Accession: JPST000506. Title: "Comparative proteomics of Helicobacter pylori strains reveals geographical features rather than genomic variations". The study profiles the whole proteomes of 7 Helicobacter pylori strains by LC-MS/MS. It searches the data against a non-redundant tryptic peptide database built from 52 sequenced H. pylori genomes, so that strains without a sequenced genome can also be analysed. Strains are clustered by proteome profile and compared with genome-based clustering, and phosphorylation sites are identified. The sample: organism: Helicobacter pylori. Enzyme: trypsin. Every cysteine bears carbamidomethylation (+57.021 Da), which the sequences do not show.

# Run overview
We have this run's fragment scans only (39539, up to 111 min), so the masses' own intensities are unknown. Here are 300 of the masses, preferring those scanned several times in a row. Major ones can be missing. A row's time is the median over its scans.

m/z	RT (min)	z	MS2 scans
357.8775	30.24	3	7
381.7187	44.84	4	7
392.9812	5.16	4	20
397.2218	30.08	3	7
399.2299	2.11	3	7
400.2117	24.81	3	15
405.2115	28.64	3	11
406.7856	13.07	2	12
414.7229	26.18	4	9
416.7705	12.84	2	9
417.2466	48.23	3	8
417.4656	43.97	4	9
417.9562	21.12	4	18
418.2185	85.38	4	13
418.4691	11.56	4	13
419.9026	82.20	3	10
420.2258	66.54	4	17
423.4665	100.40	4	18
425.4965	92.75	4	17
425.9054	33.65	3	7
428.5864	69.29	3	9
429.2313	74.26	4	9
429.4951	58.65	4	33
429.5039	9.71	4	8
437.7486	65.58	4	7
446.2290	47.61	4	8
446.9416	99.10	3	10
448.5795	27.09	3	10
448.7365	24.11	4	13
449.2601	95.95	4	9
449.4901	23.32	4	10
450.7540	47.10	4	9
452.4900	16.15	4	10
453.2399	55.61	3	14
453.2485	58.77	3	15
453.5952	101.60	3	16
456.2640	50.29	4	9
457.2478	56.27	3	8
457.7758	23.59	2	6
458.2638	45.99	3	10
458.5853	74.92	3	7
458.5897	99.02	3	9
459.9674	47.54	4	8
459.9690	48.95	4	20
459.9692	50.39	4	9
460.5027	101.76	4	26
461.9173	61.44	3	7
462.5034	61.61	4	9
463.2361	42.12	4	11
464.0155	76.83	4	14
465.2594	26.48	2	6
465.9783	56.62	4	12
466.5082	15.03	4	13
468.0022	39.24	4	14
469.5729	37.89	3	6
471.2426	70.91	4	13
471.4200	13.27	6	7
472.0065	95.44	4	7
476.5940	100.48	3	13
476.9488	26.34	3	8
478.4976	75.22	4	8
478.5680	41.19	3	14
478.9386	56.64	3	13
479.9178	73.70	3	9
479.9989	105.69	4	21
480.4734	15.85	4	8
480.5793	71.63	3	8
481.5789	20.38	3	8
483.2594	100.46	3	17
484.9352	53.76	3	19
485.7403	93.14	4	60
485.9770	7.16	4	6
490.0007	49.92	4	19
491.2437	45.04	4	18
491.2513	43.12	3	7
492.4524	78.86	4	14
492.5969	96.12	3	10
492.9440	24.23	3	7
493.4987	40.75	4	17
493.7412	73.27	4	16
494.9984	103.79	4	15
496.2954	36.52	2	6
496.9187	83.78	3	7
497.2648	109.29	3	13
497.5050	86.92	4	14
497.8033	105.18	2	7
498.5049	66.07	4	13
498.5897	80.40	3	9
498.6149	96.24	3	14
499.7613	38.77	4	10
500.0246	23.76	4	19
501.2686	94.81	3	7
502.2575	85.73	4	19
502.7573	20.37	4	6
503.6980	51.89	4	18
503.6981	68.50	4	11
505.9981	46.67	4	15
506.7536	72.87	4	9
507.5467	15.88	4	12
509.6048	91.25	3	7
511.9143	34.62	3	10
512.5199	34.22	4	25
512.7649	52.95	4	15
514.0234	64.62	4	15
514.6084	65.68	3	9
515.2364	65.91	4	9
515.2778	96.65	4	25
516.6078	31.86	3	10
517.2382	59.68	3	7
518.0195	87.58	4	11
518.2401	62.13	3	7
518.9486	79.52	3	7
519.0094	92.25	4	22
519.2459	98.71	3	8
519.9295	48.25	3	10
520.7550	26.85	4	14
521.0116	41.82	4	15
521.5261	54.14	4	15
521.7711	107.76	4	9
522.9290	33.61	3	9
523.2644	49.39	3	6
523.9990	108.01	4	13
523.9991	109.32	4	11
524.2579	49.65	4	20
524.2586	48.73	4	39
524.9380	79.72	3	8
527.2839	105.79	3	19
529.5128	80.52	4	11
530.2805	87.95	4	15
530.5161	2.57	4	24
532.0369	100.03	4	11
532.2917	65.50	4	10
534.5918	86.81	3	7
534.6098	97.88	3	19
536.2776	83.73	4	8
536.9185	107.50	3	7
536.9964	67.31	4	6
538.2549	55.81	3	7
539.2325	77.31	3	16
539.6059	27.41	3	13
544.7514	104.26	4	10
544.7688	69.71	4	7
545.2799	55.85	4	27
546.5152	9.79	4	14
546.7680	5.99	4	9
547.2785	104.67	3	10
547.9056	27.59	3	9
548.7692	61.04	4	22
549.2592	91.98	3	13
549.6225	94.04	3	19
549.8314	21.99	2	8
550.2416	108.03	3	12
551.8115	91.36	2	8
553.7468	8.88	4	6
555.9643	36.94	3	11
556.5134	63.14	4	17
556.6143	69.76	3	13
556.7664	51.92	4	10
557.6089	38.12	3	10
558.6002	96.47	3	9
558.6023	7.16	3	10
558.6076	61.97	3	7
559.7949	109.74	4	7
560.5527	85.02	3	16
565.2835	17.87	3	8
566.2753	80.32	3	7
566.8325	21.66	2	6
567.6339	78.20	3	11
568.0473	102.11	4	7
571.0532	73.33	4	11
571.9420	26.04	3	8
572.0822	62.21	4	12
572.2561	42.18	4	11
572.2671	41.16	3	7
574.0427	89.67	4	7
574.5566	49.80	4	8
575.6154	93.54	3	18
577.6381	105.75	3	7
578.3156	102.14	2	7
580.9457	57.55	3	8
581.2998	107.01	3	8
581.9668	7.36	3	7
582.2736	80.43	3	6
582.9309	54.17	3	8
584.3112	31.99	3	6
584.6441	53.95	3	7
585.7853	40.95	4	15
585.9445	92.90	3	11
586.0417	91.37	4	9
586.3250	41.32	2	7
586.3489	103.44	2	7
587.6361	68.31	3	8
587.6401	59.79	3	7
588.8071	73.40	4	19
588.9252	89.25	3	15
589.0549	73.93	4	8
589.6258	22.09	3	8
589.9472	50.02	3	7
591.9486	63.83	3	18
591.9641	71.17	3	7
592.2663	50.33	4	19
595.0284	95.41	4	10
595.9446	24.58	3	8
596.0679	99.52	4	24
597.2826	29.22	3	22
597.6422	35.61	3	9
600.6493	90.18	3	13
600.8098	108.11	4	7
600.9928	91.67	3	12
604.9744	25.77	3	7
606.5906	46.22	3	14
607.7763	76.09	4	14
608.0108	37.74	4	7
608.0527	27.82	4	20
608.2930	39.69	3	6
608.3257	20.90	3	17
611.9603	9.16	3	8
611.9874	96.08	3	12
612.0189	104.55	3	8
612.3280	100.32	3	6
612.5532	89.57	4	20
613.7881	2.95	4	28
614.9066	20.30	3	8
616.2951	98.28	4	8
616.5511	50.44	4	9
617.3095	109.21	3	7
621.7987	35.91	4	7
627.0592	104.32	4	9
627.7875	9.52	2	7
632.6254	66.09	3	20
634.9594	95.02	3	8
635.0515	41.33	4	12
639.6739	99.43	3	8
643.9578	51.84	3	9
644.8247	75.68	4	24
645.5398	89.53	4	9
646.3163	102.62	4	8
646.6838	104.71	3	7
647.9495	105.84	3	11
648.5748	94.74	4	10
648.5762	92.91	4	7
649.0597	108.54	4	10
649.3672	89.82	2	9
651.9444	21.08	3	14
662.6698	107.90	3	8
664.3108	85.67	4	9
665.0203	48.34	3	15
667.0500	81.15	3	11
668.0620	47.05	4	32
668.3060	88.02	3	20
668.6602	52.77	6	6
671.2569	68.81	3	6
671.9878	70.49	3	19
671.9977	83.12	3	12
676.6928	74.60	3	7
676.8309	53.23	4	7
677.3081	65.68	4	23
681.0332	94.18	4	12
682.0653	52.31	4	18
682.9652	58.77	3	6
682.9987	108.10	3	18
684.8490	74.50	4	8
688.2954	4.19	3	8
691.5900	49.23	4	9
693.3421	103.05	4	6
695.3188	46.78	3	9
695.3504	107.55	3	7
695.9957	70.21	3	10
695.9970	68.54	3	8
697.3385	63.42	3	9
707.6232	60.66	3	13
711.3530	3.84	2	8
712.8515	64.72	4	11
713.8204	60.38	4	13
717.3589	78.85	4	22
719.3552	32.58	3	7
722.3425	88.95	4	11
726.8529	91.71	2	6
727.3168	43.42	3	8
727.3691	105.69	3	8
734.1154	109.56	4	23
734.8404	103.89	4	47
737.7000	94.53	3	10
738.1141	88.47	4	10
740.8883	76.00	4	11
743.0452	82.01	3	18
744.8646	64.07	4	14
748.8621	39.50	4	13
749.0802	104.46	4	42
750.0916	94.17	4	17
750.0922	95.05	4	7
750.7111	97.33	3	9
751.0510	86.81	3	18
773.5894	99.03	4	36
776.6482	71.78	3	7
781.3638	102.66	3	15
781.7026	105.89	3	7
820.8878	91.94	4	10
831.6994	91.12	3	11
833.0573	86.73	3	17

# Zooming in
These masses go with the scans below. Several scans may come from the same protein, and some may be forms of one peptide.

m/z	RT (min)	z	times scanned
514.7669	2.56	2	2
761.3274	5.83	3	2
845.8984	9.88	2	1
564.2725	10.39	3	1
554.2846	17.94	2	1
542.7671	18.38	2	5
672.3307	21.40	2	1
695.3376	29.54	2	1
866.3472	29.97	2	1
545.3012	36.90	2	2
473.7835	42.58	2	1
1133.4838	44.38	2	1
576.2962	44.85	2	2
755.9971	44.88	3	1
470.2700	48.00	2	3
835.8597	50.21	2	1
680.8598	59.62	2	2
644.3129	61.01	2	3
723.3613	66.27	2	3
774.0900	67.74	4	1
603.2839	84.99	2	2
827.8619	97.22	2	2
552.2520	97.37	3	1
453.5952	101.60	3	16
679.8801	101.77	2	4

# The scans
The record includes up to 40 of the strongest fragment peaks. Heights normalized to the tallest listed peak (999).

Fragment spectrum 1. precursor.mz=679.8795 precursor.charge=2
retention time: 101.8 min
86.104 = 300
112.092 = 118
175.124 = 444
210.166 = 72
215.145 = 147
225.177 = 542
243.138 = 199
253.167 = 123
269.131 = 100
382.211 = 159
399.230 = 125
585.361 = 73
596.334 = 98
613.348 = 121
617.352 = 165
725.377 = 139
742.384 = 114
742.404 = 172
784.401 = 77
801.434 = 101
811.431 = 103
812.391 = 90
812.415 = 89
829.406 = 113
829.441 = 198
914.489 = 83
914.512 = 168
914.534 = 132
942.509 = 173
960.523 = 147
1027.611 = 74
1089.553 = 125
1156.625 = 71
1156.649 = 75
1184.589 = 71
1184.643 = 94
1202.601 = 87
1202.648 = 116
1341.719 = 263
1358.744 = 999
Candidate: RLETLESILER
Estimated confidence: 0.99
Identified fragments: b2-NH3+ = 253.167, b3-NH3+ = 382.211, b3+ = 399.230, a5+ = 585.361, b5-NH3+ = 596.334, b5+ = 613.348, y5+ = 617.352, b6-NH3+ = 725.377, b6+ = 742.404, a7+ = 801.434, b7-H2O+ = 811.431, b7-NH3+ = 812.415, b7+ = 829.441, a8+ = 914.512, b8+ = 942.509, y8+ = 960.523, y9+ = 1089.553, a10+ = 1156.649, b10+ = 1184.643, y10+ = 1202.648, parent+ = 1358.744

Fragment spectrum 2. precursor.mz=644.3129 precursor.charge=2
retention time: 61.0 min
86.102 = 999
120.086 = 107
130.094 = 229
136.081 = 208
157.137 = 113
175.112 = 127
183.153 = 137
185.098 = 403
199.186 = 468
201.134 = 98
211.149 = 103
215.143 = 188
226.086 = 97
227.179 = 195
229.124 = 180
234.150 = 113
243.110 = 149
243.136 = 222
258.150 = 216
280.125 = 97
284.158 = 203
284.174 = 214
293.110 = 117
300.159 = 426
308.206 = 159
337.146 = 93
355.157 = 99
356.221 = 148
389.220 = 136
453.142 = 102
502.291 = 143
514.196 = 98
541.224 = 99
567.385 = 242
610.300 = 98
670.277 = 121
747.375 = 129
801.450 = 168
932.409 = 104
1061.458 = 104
Candidate: IIEVYECFSK
Estimated confidence: 0.99
Identified fragments: a2+ = 199.186, b2+ = 227.179, y2+ = 234.150, b3+ = 356.221, y4+ = 541.224, y5+ = 670.277, b6+ = 747.375, y7+ = 932.409, y8+ = 1061.458

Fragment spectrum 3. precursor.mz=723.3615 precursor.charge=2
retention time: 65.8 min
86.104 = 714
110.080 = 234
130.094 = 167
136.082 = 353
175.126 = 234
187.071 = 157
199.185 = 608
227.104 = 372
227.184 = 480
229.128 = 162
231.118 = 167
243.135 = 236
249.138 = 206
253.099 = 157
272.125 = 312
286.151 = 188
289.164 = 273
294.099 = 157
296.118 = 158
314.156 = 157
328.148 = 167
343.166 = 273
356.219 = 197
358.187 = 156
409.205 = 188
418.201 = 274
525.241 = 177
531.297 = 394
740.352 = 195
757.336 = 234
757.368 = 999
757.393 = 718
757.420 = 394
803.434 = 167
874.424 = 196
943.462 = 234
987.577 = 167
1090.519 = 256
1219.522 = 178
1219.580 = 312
Candidate: IIEFADPEIENR
Estimated confidence: 0.99
Identified fragments: y1+ = 175.126, a2+ = 199.185, b2+ = 227.184, y2-NH3+ = 272.125, y2+ = 289.164, b3+ = 356.219, y3+ = 418.201, y4+ = 531.297, y6-NH3+ = 740.352, y6+ = 757.393, y8+ = 943.462, y9+ = 1090.519, y10+ = 1219.580

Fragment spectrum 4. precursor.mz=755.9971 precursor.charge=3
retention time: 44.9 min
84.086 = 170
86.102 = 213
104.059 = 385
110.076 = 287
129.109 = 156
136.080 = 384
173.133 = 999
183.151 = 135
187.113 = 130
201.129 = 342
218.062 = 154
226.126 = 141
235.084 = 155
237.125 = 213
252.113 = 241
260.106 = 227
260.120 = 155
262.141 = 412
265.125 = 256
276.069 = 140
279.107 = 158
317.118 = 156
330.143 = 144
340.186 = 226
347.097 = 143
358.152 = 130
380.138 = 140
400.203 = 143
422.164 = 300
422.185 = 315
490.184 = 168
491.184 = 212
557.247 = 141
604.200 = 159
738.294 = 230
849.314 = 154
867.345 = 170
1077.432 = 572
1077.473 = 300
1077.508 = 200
Candidate: SIMQTYDVNHPLECGVCDK
Estimated confidence: 0.90
Identified fragments: a2+ = 173.133, b2+ = 201.129, y4-H2O++ = 252.113, y2+ = 262.141, internal PLE = 340.186, y3+ = 422.164, internal PLECG = 557.247, y6+ = 738.294, y7-H2O+ = 849.314, y7+ = 867.345, y9+ = 1077.473

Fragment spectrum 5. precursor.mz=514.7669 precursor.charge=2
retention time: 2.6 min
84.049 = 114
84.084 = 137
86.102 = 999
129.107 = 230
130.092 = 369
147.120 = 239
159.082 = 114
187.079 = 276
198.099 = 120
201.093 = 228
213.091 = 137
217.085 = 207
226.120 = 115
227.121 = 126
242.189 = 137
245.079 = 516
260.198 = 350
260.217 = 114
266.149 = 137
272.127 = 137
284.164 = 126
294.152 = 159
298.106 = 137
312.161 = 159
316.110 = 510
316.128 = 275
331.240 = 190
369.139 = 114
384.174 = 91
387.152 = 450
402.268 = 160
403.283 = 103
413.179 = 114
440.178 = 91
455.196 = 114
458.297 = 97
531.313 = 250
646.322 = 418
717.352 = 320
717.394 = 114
Candidate: [Gln->pyro-Glu]-QSIADEAALK
Estimated confidence: 0.99
Identified fragments: Imm-K-NH3 = 84.084, y2-H2O+ = 242.189, y2+ = 260.198, internal EAA = 272.127, a3+ = 284.164, b3-H2O+ = 294.152, internal ADE-H2O = 298.106, b3+ = 312.161, internal ADE = 316.110, y3+ = 331.240, internal ADEA = 387.152, y4+ = 402.268, y5+ = 531.313, y6+ = 646.322, y7+ = 717.394

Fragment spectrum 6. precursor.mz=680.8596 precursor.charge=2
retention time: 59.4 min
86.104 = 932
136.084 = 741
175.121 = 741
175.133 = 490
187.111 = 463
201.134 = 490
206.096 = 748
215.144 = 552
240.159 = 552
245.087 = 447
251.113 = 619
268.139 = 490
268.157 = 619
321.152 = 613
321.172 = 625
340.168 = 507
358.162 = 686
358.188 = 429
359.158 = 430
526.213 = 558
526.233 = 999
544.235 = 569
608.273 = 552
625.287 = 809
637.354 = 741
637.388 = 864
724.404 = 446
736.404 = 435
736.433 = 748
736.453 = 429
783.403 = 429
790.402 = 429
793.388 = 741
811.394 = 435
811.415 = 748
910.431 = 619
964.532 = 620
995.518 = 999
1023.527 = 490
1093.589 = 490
Candidate: [Gln->pyro-Glu]-QREEVVSVLYR
Estimated confidence: 0.99
Identified fragments: y1+ = 175.121, b2-NH3+ = 251.113, b2+ = 268.139, y2-NH3+ = 321.152, internal EEV = 358.162, b4+ = 526.233, b5-NH3+ = 608.273, b5+ = 625.287, y5+ = 637.354, y6+ = 736.433, a7+ = 783.403, b7-H2O+ = 793.388, b7+ = 811.394, b8+ = 910.431, y8+ = 964.532, b9+ = 1023.527, y9+ = 1093.589

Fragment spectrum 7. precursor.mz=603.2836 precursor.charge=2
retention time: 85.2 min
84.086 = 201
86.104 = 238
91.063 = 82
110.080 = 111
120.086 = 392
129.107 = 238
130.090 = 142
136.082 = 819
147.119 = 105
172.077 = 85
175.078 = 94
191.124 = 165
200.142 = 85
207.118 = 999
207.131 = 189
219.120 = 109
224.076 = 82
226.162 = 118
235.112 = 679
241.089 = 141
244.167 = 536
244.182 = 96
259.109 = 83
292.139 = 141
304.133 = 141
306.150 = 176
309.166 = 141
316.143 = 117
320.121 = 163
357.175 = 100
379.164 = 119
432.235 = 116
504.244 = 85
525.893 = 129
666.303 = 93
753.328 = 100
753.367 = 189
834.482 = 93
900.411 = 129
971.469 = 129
Candidate: AYAFSSFGMPK
Estimated confidence: 0.99
Identified fragments: y1-NH3+ = 130.090, y1+ = 147.119, a2+ = 207.118, b2+ = 235.112, y2+ = 244.167, b3+ = 306.150, internal SSFG = 379.164, y4+ = 432.235, y6+ = 666.303, y7+ = 753.367, y8+ = 900.411, y9+ = 971.469

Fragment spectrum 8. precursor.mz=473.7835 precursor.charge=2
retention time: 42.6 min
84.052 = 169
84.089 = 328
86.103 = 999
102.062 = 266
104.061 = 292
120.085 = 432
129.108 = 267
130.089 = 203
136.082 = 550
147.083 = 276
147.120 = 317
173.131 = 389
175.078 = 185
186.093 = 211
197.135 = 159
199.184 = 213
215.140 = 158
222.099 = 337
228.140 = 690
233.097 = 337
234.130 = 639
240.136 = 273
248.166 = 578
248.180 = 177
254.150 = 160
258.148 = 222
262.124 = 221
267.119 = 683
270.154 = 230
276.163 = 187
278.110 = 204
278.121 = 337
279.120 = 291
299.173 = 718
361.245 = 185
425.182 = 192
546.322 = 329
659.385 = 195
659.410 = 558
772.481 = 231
Candidate: SSLLNALTK
Estimated confidence: 0.99
Identified fragments: y1-NH3+ = 130.089, b2+ = 175.078, y2+ = 248.166, b3-H2O+ = 270.154, y3+ = 361.245, y5+ = 546.322, y6+ = 659.410, y7+ = 772.481

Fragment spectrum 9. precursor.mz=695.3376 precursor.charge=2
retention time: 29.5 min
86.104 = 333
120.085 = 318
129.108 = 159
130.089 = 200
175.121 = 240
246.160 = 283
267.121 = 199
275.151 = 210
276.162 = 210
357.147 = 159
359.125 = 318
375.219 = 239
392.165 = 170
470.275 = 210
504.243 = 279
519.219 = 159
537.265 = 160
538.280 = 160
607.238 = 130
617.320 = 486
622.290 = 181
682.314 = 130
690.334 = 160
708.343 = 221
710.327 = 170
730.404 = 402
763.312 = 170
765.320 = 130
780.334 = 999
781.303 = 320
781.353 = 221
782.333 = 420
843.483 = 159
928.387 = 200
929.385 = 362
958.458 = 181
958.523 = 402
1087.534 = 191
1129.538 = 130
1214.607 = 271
Candidate: TSNEDLILEEAR
Estimated confidence: 0.99
Identified fragments: y1+ = 175.121, y2+ = 246.160, y4+ = 504.243, y5+ = 617.320, y6+ = 730.404, y7+ = 843.483, y8+ = 958.523, y9+ = 1087.534

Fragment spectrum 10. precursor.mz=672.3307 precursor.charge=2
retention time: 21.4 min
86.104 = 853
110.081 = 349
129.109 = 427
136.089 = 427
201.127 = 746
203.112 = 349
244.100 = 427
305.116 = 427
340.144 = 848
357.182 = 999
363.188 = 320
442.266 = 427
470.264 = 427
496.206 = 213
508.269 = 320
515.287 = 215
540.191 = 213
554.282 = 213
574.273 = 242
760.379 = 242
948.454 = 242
Candidate: no confident match

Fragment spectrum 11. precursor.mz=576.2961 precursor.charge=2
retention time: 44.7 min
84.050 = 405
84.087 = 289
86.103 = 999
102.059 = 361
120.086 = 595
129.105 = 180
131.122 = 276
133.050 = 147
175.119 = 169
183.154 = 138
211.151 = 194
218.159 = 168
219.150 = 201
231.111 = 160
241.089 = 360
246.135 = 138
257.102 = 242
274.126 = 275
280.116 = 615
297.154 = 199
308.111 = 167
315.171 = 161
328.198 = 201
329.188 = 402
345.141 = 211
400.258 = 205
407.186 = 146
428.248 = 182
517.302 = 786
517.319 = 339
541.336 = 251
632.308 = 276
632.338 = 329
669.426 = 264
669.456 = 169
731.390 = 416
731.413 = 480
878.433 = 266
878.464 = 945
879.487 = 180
Candidate: ICFVDTAGIR
Estimated confidence: 0.99
Identified fragments: y1+ = 175.119, a2+ = 246.135, b2+ = 274.126, y3-NH3+ = 328.198, internal DTAG = 345.141, y5+ = 517.302, y6+ = 632.338, y7+ = 731.413, y8+ = 878.464
Likely interfering peptide: KGELLEEEEPILQAK [z=3] - b3+ = 315.171, b4+ = 428.248, b5+ = 541.336, y6+ = 669.426

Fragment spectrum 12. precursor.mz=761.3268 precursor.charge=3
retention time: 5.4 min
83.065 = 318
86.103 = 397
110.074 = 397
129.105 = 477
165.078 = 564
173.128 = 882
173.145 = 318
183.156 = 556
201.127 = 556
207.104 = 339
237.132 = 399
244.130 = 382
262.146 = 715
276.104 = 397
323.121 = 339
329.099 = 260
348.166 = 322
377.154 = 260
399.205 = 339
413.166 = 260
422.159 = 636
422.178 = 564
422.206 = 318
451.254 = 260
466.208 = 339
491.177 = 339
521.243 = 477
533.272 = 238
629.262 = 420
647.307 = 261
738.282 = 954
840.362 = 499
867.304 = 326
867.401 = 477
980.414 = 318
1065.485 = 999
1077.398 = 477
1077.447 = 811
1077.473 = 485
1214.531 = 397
Compared with scan 4, this peptide measures about 15.99 Da heavier. Shared peaks include that scan's b2+, y2+, y6+ and y9+.
Candidate: SIM[Oxidation]QTYDVNHPLECGVCDK
Estimated confidence: 0.99
Identified fragments: Imm-H = 110.074, y1-H2O+ = 129.105, a2+ = 173.128, b2+ = 201.127, y2-H2O+ = 244.130, y2+ = 262.146, b3+ = 348.166, internal M[Oxidation]QT = 377.154, y3+ = 422.178, internal DVNH = 466.208, y4+ = 521.243, y6+ = 738.282, y7+ = 867.304, y8+ = 980.414, y9+ = 1077.473, y10+ = 1214.531

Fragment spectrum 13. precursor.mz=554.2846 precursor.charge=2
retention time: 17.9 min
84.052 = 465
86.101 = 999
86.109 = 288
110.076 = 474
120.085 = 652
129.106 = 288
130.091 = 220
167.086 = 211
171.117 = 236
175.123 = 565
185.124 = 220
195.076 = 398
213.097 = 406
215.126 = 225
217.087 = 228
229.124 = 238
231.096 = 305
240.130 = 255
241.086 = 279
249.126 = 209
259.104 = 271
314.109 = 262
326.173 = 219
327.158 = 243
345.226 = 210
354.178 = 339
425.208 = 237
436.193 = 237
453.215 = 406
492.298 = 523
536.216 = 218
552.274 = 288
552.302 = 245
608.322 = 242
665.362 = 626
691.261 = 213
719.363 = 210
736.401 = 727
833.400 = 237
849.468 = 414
Candidate: EEIALVYDR
Estimated confidence: 0.99
Identified fragments: y1+ = 175.123, a2+ = 231.096, b2-H2O+ = 241.086, b3-H2O+ = 354.178, b4-H2O+ = 425.208, y3-NH3+ = 436.193, y3+ = 453.215, y4+ = 552.274, y5+ = 665.362, y6-NH3+ = 719.363, y6+ = 736.401, y7+ = 849.468

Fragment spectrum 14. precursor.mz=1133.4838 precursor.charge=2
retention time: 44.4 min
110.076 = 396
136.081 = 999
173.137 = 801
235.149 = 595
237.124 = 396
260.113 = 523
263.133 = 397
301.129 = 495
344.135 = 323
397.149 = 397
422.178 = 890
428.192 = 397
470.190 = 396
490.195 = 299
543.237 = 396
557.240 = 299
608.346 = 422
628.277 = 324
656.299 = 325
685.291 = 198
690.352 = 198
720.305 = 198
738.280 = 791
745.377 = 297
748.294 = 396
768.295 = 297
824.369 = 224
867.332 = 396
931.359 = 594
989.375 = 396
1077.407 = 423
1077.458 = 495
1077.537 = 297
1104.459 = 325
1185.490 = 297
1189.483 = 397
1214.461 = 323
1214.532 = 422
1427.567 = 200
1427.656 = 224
Same neutral mass as scan 4, in a different charge state. Recurring here: that scan's y6+, y7+ and y9+.
Candidate: SIMQTYDVNHPLECGVCDK
Estimated confidence: 0.90
Identified fragments: y3+ = 422.178, internal PLECG = 557.240, y11-NH3++ = 656.299, y6-H2O+ = 720.305, y6+ = 738.280, y7+ = 867.332, y9+ = 1077.458, y10+ = 1214.532, y12+ = 1427.656

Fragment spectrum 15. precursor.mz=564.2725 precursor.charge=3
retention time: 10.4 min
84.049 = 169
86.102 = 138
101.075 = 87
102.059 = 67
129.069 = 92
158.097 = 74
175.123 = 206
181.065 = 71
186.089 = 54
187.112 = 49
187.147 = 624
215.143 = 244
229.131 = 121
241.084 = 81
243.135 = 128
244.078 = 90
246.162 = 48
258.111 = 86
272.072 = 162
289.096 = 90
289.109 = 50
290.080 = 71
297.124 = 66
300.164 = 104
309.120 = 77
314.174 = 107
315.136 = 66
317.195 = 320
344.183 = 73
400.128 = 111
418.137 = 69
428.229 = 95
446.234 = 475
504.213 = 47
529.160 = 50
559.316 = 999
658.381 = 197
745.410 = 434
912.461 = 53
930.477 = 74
Candidate: TIECQEGQSVLEAAR
Estimated confidence: 0.99
Identified fragments: y1-NH3+ = 158.097, y1+ = 175.123, internal GQ = 186.089, a2+ = 187.147, b2+ = 215.143, y2-NH3+ = 229.131, internal IE = 243.135, y2+ = 246.162, internal QE = 258.111, internal EC-H2O = 272.072, internal CQ = 289.096, internal EC = 290.080, internal QEG-H2O = 297.124, y3-NH3+ = 300.164, internal LEA = 314.174, internal QEG = 315.136, y3+ = 317.195, b3+ = 344.183, internal ECQ-H2O = 400.128, internal ECQ = 418.137, y4-H2O+ = 428.229, y4+ = 446.234, b4+ = 504.213, y5+ = 559.316, y6+ = 658.381, y7+ = 745.410, y9-H2O+ = 912.461, y9+ = 930.477

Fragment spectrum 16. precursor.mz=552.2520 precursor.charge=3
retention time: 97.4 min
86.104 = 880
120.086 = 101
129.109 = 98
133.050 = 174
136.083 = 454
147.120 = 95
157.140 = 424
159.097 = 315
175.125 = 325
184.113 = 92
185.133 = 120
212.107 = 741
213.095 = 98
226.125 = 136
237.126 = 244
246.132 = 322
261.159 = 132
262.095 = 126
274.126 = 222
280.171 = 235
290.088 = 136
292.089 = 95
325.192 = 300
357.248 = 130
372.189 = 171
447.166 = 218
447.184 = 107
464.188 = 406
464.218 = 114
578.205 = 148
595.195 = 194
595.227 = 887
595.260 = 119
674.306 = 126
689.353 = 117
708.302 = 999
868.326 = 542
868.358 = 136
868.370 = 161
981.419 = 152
Candidate: ALYDPNLCIMCER
Estimated confidence: 0.99
Identified fragments: Imm-R = 129.109, y1+ = 175.125, b2+ = 185.133, y3-NH3+ = 447.166, y3+ = 464.188, y4-NH3+ = 578.205, y4+ = 595.227, b6+ = 674.306, y5+ = 708.302, y6+ = 868.358, y7+ = 981.419

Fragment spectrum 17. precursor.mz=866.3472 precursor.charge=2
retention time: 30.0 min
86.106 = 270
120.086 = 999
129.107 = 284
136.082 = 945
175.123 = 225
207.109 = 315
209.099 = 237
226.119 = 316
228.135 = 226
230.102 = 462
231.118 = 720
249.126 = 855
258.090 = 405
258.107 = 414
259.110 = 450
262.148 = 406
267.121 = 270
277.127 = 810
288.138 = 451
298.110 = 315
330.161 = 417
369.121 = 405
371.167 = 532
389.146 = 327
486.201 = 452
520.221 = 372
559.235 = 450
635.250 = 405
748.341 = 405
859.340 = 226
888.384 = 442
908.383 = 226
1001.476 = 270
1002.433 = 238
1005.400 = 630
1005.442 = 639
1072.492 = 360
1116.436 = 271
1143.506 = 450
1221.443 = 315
Candidate: EFAYSEPCLDEEDK
Estimated confidence: 0.99
Identified fragments: a2+ = 249.126, b2-H2O+ = 259.110, y2+ = 262.148, b2+ = 277.127, internal CLD = 389.146, internal PCLD = 486.201, y4+ = 520.221, y9-NH3++ = 559.235, y5+ = 635.250, y6+ = 748.341, y7+ = 908.383, y8+ = 1005.400, y9-H2O+ = 1116.436

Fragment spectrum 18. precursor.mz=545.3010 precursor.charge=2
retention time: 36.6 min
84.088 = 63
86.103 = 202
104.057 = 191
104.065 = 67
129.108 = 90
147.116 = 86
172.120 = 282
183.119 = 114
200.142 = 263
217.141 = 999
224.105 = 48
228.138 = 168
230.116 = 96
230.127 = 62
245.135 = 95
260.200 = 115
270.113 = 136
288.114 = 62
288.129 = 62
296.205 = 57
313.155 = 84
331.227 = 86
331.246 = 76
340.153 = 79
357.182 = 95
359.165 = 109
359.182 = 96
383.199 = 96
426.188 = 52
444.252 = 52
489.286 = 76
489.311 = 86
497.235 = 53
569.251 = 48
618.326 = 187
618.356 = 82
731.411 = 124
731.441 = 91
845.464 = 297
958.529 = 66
Candidate: MLNIESAALK
Estimated confidence: 0.50
Close rivals: MINIESAALK (0.50)
I/L variants: identical fragment masses.
Identified fragments for the leading candidate: a1+ = 104.057, y1-H2O+ = 129.108, y1+ = 147.116, internal LN-CO = 200.142, a2+ = 217.141, internal LN = 228.138, internal SAA = 230.116, b2+ = 245.135, y2+ = 260.200, y3+ = 331.246, internal NIE = 357.182, internal ESAA = 359.165, b3+ = 359.182, y5+ = 489.311, y6+ = 618.356, y7+ = 731.441, y8+ = 845.464

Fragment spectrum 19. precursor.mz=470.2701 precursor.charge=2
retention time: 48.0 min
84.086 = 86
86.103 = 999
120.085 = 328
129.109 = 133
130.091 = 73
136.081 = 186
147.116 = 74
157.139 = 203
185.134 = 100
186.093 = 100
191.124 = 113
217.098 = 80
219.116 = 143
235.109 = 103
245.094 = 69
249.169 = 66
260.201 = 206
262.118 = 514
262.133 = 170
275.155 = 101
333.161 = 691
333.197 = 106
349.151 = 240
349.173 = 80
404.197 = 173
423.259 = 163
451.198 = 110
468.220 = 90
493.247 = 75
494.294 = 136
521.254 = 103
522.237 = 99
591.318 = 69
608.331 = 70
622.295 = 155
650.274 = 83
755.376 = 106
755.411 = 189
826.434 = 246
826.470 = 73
Candidate: IAFNAYLK
Estimated confidence: 0.99
Identified fragments: y1-NH3+ = 130.091, y1+ = 147.116, a2+ = 157.139, b2+ = 185.134, y2+ = 260.201, internal AFN = 333.161, internal NAY = 349.151, internal AFNA = 404.197, y3+ = 423.259, y4+ = 494.294, y5-NH3+ = 591.318, y5+ = 608.331, y6+ = 755.411, y7+ = 826.434

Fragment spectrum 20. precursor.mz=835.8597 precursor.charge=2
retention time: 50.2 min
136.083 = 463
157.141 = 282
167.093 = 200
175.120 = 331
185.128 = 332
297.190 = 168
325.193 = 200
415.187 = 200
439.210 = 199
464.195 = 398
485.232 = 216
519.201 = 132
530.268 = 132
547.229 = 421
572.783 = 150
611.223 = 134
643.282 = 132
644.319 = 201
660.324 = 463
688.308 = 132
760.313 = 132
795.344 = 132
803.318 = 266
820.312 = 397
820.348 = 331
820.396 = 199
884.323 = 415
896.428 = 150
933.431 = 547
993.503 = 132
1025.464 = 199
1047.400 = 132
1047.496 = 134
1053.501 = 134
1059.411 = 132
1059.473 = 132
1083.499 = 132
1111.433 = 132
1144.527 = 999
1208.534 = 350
Against scan 16, the neutral mass is about 15.97 Da heavier. Recurring here: that scan's b2+, y1+ and y3+. Moved by the same mass: scan 16's y6+ to 884.323.
Candidate: ALYDPNLCIM[Oxidation]CER
Estimated confidence: 0.99
Identified fragments: y1+ = 175.120, b2+ = 185.128, y3+ = 464.195, y8-H2O++ = 547.229, y4+ = 611.223, y6-CH4SO+ = 820.348, y6+ = 884.323, y7-CH4SO+ = 933.431, y8+ = 1111.433, y9-CH4SO+ = 1144.527, y9+ = 1208.534

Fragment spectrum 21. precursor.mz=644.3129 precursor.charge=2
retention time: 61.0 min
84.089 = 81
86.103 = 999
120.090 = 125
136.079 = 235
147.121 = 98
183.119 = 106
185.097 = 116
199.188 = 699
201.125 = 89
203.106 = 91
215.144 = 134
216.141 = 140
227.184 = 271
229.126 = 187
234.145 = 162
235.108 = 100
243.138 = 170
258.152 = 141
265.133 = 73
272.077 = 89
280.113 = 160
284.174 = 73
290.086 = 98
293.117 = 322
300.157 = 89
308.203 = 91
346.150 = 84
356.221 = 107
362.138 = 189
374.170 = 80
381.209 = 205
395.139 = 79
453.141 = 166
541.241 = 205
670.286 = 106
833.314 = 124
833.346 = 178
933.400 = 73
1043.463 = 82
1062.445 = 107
Same precursor as scan 2 and at about the same time. Recurring here: scan 2's b3+, y2+ and y5+.
Candidate: IIEVYECFSK
Estimated confidence: 0.99
Identified fragments: Imm-Y = 136.079, y2-H2O+ = 216.141, y2+ = 234.145, b3+ = 356.221, y3+ = 381.209, internal CFS = 395.139, internal YEC = 453.141, y4+ = 541.241, y5+ = 670.286, y6+ = 833.346, y8-H2O+ = 1043.463

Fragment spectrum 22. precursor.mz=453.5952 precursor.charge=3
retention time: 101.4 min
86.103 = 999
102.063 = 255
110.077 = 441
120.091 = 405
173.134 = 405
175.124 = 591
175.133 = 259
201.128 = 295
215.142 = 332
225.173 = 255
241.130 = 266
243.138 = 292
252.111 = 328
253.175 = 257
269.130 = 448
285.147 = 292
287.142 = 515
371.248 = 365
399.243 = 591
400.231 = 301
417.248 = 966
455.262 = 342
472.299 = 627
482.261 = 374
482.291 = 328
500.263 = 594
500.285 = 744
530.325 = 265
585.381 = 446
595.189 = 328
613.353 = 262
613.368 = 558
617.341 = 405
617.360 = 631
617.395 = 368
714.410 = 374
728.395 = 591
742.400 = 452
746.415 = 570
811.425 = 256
Candidate: RLETLESILER
Estimated confidence: 0.99
Identified fragments: y1+ = 175.124, internal SI = 201.128, internal TL = 215.142, internal LE = 243.138, b2-NH3+ = 253.175, y2-NH3+ = 287.142, a3+ = 371.248, b3+ = 399.243, y3-NH3+ = 400.231, y3+ = 417.248, b4-H2O+ = 482.261, b4+ = 500.285, y4+ = 530.325, a5+ = 585.381, b5+ = 613.368, y5+ = 617.360, a6+ = 714.410, y6-H2O+ = 728.395, b6+ = 742.400, y6+ = 746.415, b7-H2O+ = 811.425

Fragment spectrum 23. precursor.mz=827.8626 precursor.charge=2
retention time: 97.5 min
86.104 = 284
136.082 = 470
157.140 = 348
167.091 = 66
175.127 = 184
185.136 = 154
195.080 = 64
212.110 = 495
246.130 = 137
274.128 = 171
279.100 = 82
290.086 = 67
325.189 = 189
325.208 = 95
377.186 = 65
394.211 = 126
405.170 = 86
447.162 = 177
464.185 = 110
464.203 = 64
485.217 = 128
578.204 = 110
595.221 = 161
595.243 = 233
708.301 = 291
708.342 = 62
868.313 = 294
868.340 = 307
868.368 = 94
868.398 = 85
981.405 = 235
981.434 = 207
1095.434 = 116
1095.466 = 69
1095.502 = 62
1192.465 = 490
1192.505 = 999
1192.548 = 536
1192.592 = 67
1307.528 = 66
Same neutral mass as scan 16, in a different charge state and at about the same time. The peaks in common include scan 16's y3+, y5+, y6+ and y7+.
Candidate: ALYDPNLCIMCER
Estimated confidence: 0.99
Identified fragments: internal PNL = 325.189, y3-NH3+ = 447.162, y3+ = 464.185, internal PNLC = 485.217, y4-NH3+ = 578.204, y4+ = 595.243, y5+ = 708.301, y6+ = 868.340, y7+ = 981.434, y8+ = 1095.466, y9+ = 1192.548, y10+ = 1307.528

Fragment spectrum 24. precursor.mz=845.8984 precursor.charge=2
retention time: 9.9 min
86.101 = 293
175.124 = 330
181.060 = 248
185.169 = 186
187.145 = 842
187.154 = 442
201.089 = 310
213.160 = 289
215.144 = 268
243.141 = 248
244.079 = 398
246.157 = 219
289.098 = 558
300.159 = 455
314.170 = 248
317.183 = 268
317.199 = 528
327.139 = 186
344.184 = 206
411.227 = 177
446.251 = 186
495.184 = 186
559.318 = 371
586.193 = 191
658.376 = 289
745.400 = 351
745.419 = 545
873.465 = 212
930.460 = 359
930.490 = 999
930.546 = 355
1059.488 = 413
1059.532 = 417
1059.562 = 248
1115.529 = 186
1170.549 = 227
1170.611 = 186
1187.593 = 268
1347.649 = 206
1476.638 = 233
Same neutral mass as scan 15, in a different charge state. The peaks in common include scan 15's b3+, y1+, y2+, y3+, y5+, y6+, y7+ and y9+.
Candidate: TIECQEGQSVLEAAR
Estimated confidence: 0.99
Identified fragments: y1+ = 175.124, a2+ = 187.145, internal EA = 201.089, internal VL = 213.160, b2+ = 215.144, y2+ = 246.157, internal CQ = 289.098, y3-NH3+ = 300.159, internal LEA = 314.170, y3+ = 317.199, b3+ = 344.184, y4+ = 446.251, y5+ = 559.318, y6+ = 658.376, y7+ = 745.419, y8+ = 873.465, y9+ = 930.490, y10+ = 1059.532, y11-NH3+ = 1170.549, y11+ = 1187.593, y12+ = 1347.649, y13+ = 1476.638

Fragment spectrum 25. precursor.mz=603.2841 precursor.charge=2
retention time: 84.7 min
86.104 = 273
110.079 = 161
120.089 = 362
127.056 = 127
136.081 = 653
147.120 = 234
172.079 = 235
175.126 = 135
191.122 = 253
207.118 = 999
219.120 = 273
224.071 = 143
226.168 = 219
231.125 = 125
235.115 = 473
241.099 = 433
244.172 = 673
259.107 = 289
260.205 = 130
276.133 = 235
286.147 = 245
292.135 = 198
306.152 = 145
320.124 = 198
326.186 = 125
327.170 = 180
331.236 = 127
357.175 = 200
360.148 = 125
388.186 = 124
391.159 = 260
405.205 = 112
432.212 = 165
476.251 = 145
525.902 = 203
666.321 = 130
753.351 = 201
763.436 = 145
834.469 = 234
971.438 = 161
The same precursor as scan 7. The peaks in common include that scan's b2+, b3+, y2+ and y7+.
Candidate: AYAFSSFGMPK
Estimated confidence: 0.99
Identified fragments: a2+ = 207.118, b2+ = 235.115, y2+ = 244.172, b3+ = 306.152, y4+ = 432.212, y6+ = 666.321, y7+ = 753.351, y9+ = 971.438

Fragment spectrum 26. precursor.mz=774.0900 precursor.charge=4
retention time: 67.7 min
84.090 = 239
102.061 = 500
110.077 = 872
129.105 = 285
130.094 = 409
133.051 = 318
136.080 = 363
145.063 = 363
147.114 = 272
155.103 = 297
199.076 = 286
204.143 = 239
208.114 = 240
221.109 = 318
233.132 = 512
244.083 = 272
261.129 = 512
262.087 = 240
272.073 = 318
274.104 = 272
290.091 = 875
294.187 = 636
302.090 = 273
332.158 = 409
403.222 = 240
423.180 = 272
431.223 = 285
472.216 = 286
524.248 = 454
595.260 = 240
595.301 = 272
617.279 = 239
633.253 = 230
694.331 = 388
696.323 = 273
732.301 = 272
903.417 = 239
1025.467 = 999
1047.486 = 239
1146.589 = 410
Candidate: SGECELQDM[Oxidation]THLTGVEHQPYAVADDFK
Estimated confidence: 0.90
Identified fragments: y1-H2O+ = 129.105, b2+ = 145.063, y1+ = 147.114, b3+ = 274.104, y2+ = 294.187, internal PYA = 332.158, y4+ = 524.248, y5+ = 595.260, y6+ = 694.331, y9+ = 1025.467

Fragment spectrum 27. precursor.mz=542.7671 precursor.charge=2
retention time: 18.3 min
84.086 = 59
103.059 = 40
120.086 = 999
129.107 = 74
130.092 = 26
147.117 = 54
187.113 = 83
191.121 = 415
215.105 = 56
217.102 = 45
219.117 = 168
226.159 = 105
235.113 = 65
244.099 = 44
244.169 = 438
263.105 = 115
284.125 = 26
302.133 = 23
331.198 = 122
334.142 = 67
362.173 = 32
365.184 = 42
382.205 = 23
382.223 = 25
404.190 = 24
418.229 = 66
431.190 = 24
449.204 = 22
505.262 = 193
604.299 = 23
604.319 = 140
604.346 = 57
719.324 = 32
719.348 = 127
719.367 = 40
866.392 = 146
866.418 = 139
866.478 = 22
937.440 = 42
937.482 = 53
Candidate: FAFDVSSSPK
Estimated confidence: 0.99
Identified fragments: y1+ = 147.117, a2+ = 191.121, internal DV = 215.105, b2+ = 219.117, y2-H2O+ = 226.159, y2+ = 244.169, internal FD = 263.105, internal DVS-H2O = 284.125, internal DVS = 302.133, y3+ = 331.198, internal AFD = 334.142, internal FDV = 362.173, y4+ = 418.229, internal FDVS = 449.204, y5+ = 505.262, y6+ = 604.319, y7+ = 719.348, y8+ = 866.418, y9+ = 937.482

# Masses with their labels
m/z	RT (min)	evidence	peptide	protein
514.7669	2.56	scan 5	[Gln->pyro-Glu]-QSIADEAALK	a variant or close relative of NADH-quinone oxidoreductase subunit G (A0A7K1P0K7)
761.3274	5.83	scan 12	SIM[Oxidation]QTYDVNHPLECGVCDK	NADH-quinone oxidoreductase subunit G (A0A7K1P0K7)
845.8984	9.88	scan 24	TIECQEGQSVLEAAR	NADH-quinone oxidoreductase subunit G (A0A7K1P0K7)
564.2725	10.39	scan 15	TIECQEGQSVLEAAR	NADH-quinone oxidoreductase subunit G (A0A7K1P0K7)
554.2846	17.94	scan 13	EEIALVYDR	pseC
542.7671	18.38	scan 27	FAFDVSSSPK	NADH-quinone oxidoreductase subunit G (A0A7K1P0K7)
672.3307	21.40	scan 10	unknown	-
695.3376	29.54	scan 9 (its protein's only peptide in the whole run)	TSNEDLILEEAR	uvrC (rests on one peptide)
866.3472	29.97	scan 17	EFAYSEPCLDEEDK	pseC
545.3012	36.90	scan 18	MLNIESAALK (I or L uncertain)	NADH-quinone oxidoreductase subunit G (A0A7K1P0K7)
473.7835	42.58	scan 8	SSLLNALTK	der
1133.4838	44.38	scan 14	SIMQTYDVNHPLECGVCDK	NADH-quinone oxidoreductase subunit G (A0A7K1P0K7)
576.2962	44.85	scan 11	ICFVDTAGIR	der
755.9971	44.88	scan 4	SIMQTYDVNHPLECGVCDK	NADH-quinone oxidoreductase subunit G (A0A7K1P0K7)
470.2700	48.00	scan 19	IAFNAYLK	NADH-quinone oxidoreductase subunit G (A0A7K1P0K7)
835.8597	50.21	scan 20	ALYDPNLCIM[Oxidation]CER	NADH-quinone oxidoreductase subunit G (A0A7K1P0K7)
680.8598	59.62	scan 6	[Gln->pyro-Glu]-QREEVVSVLYR	fur
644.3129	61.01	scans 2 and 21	IIEVYECFSK	der
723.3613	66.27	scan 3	IIEFADPEIENR	fur
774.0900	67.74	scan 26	SGECELQDM[Oxidation]THLTGVEHQPYAVADDFK	NADH-quinone oxidoreductase subunit G (A0A7K1P0K7)
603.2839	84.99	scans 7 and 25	AYAFSSFGMPK	der
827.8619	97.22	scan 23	ALYDPNLCIMCER	NADH-quinone oxidoreductase subunit G (A0A7K1P0K7)
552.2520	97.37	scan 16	ALYDPNLCIMCER	NADH-quinone oxidoreductase subunit G (A0A7K1P0K7)
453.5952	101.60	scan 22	RLETLESILER	fur
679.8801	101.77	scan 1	RLETLESILER	fur

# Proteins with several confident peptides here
- Scans 1, 3, 6 and 22: 3 peptides of Ferric uptake regulation protein (fur, O25671). These scans cover residues 3-13, 28-38 and 108-119 of its 150 residues.
- Scans 2, 7, 8, 11, 21 and 25: 4 peptides of GTPase Der (der, O25505). These scans cover residues 134-144, 210-218, 246-255 and 360-369 of its 458 residues.
- Scans 4, 5, 12, 14, 15, 16, 18, 19, 20, 23, 24, 26 and 27: 8 peptides of NADH-quinone oxidoreductase subunit G (F7218_03820, A0A7K1P0K7) or of its close relatives.
- Scans 13 and 17: 2 peptides of UDP-4-amino-4,6-dideoxy-N-acetyl-beta-L-altrosamine transaminase (pseC, A0AAE7P6J8). These scans cover residues 3-16 and 254-262 of its 375 residues.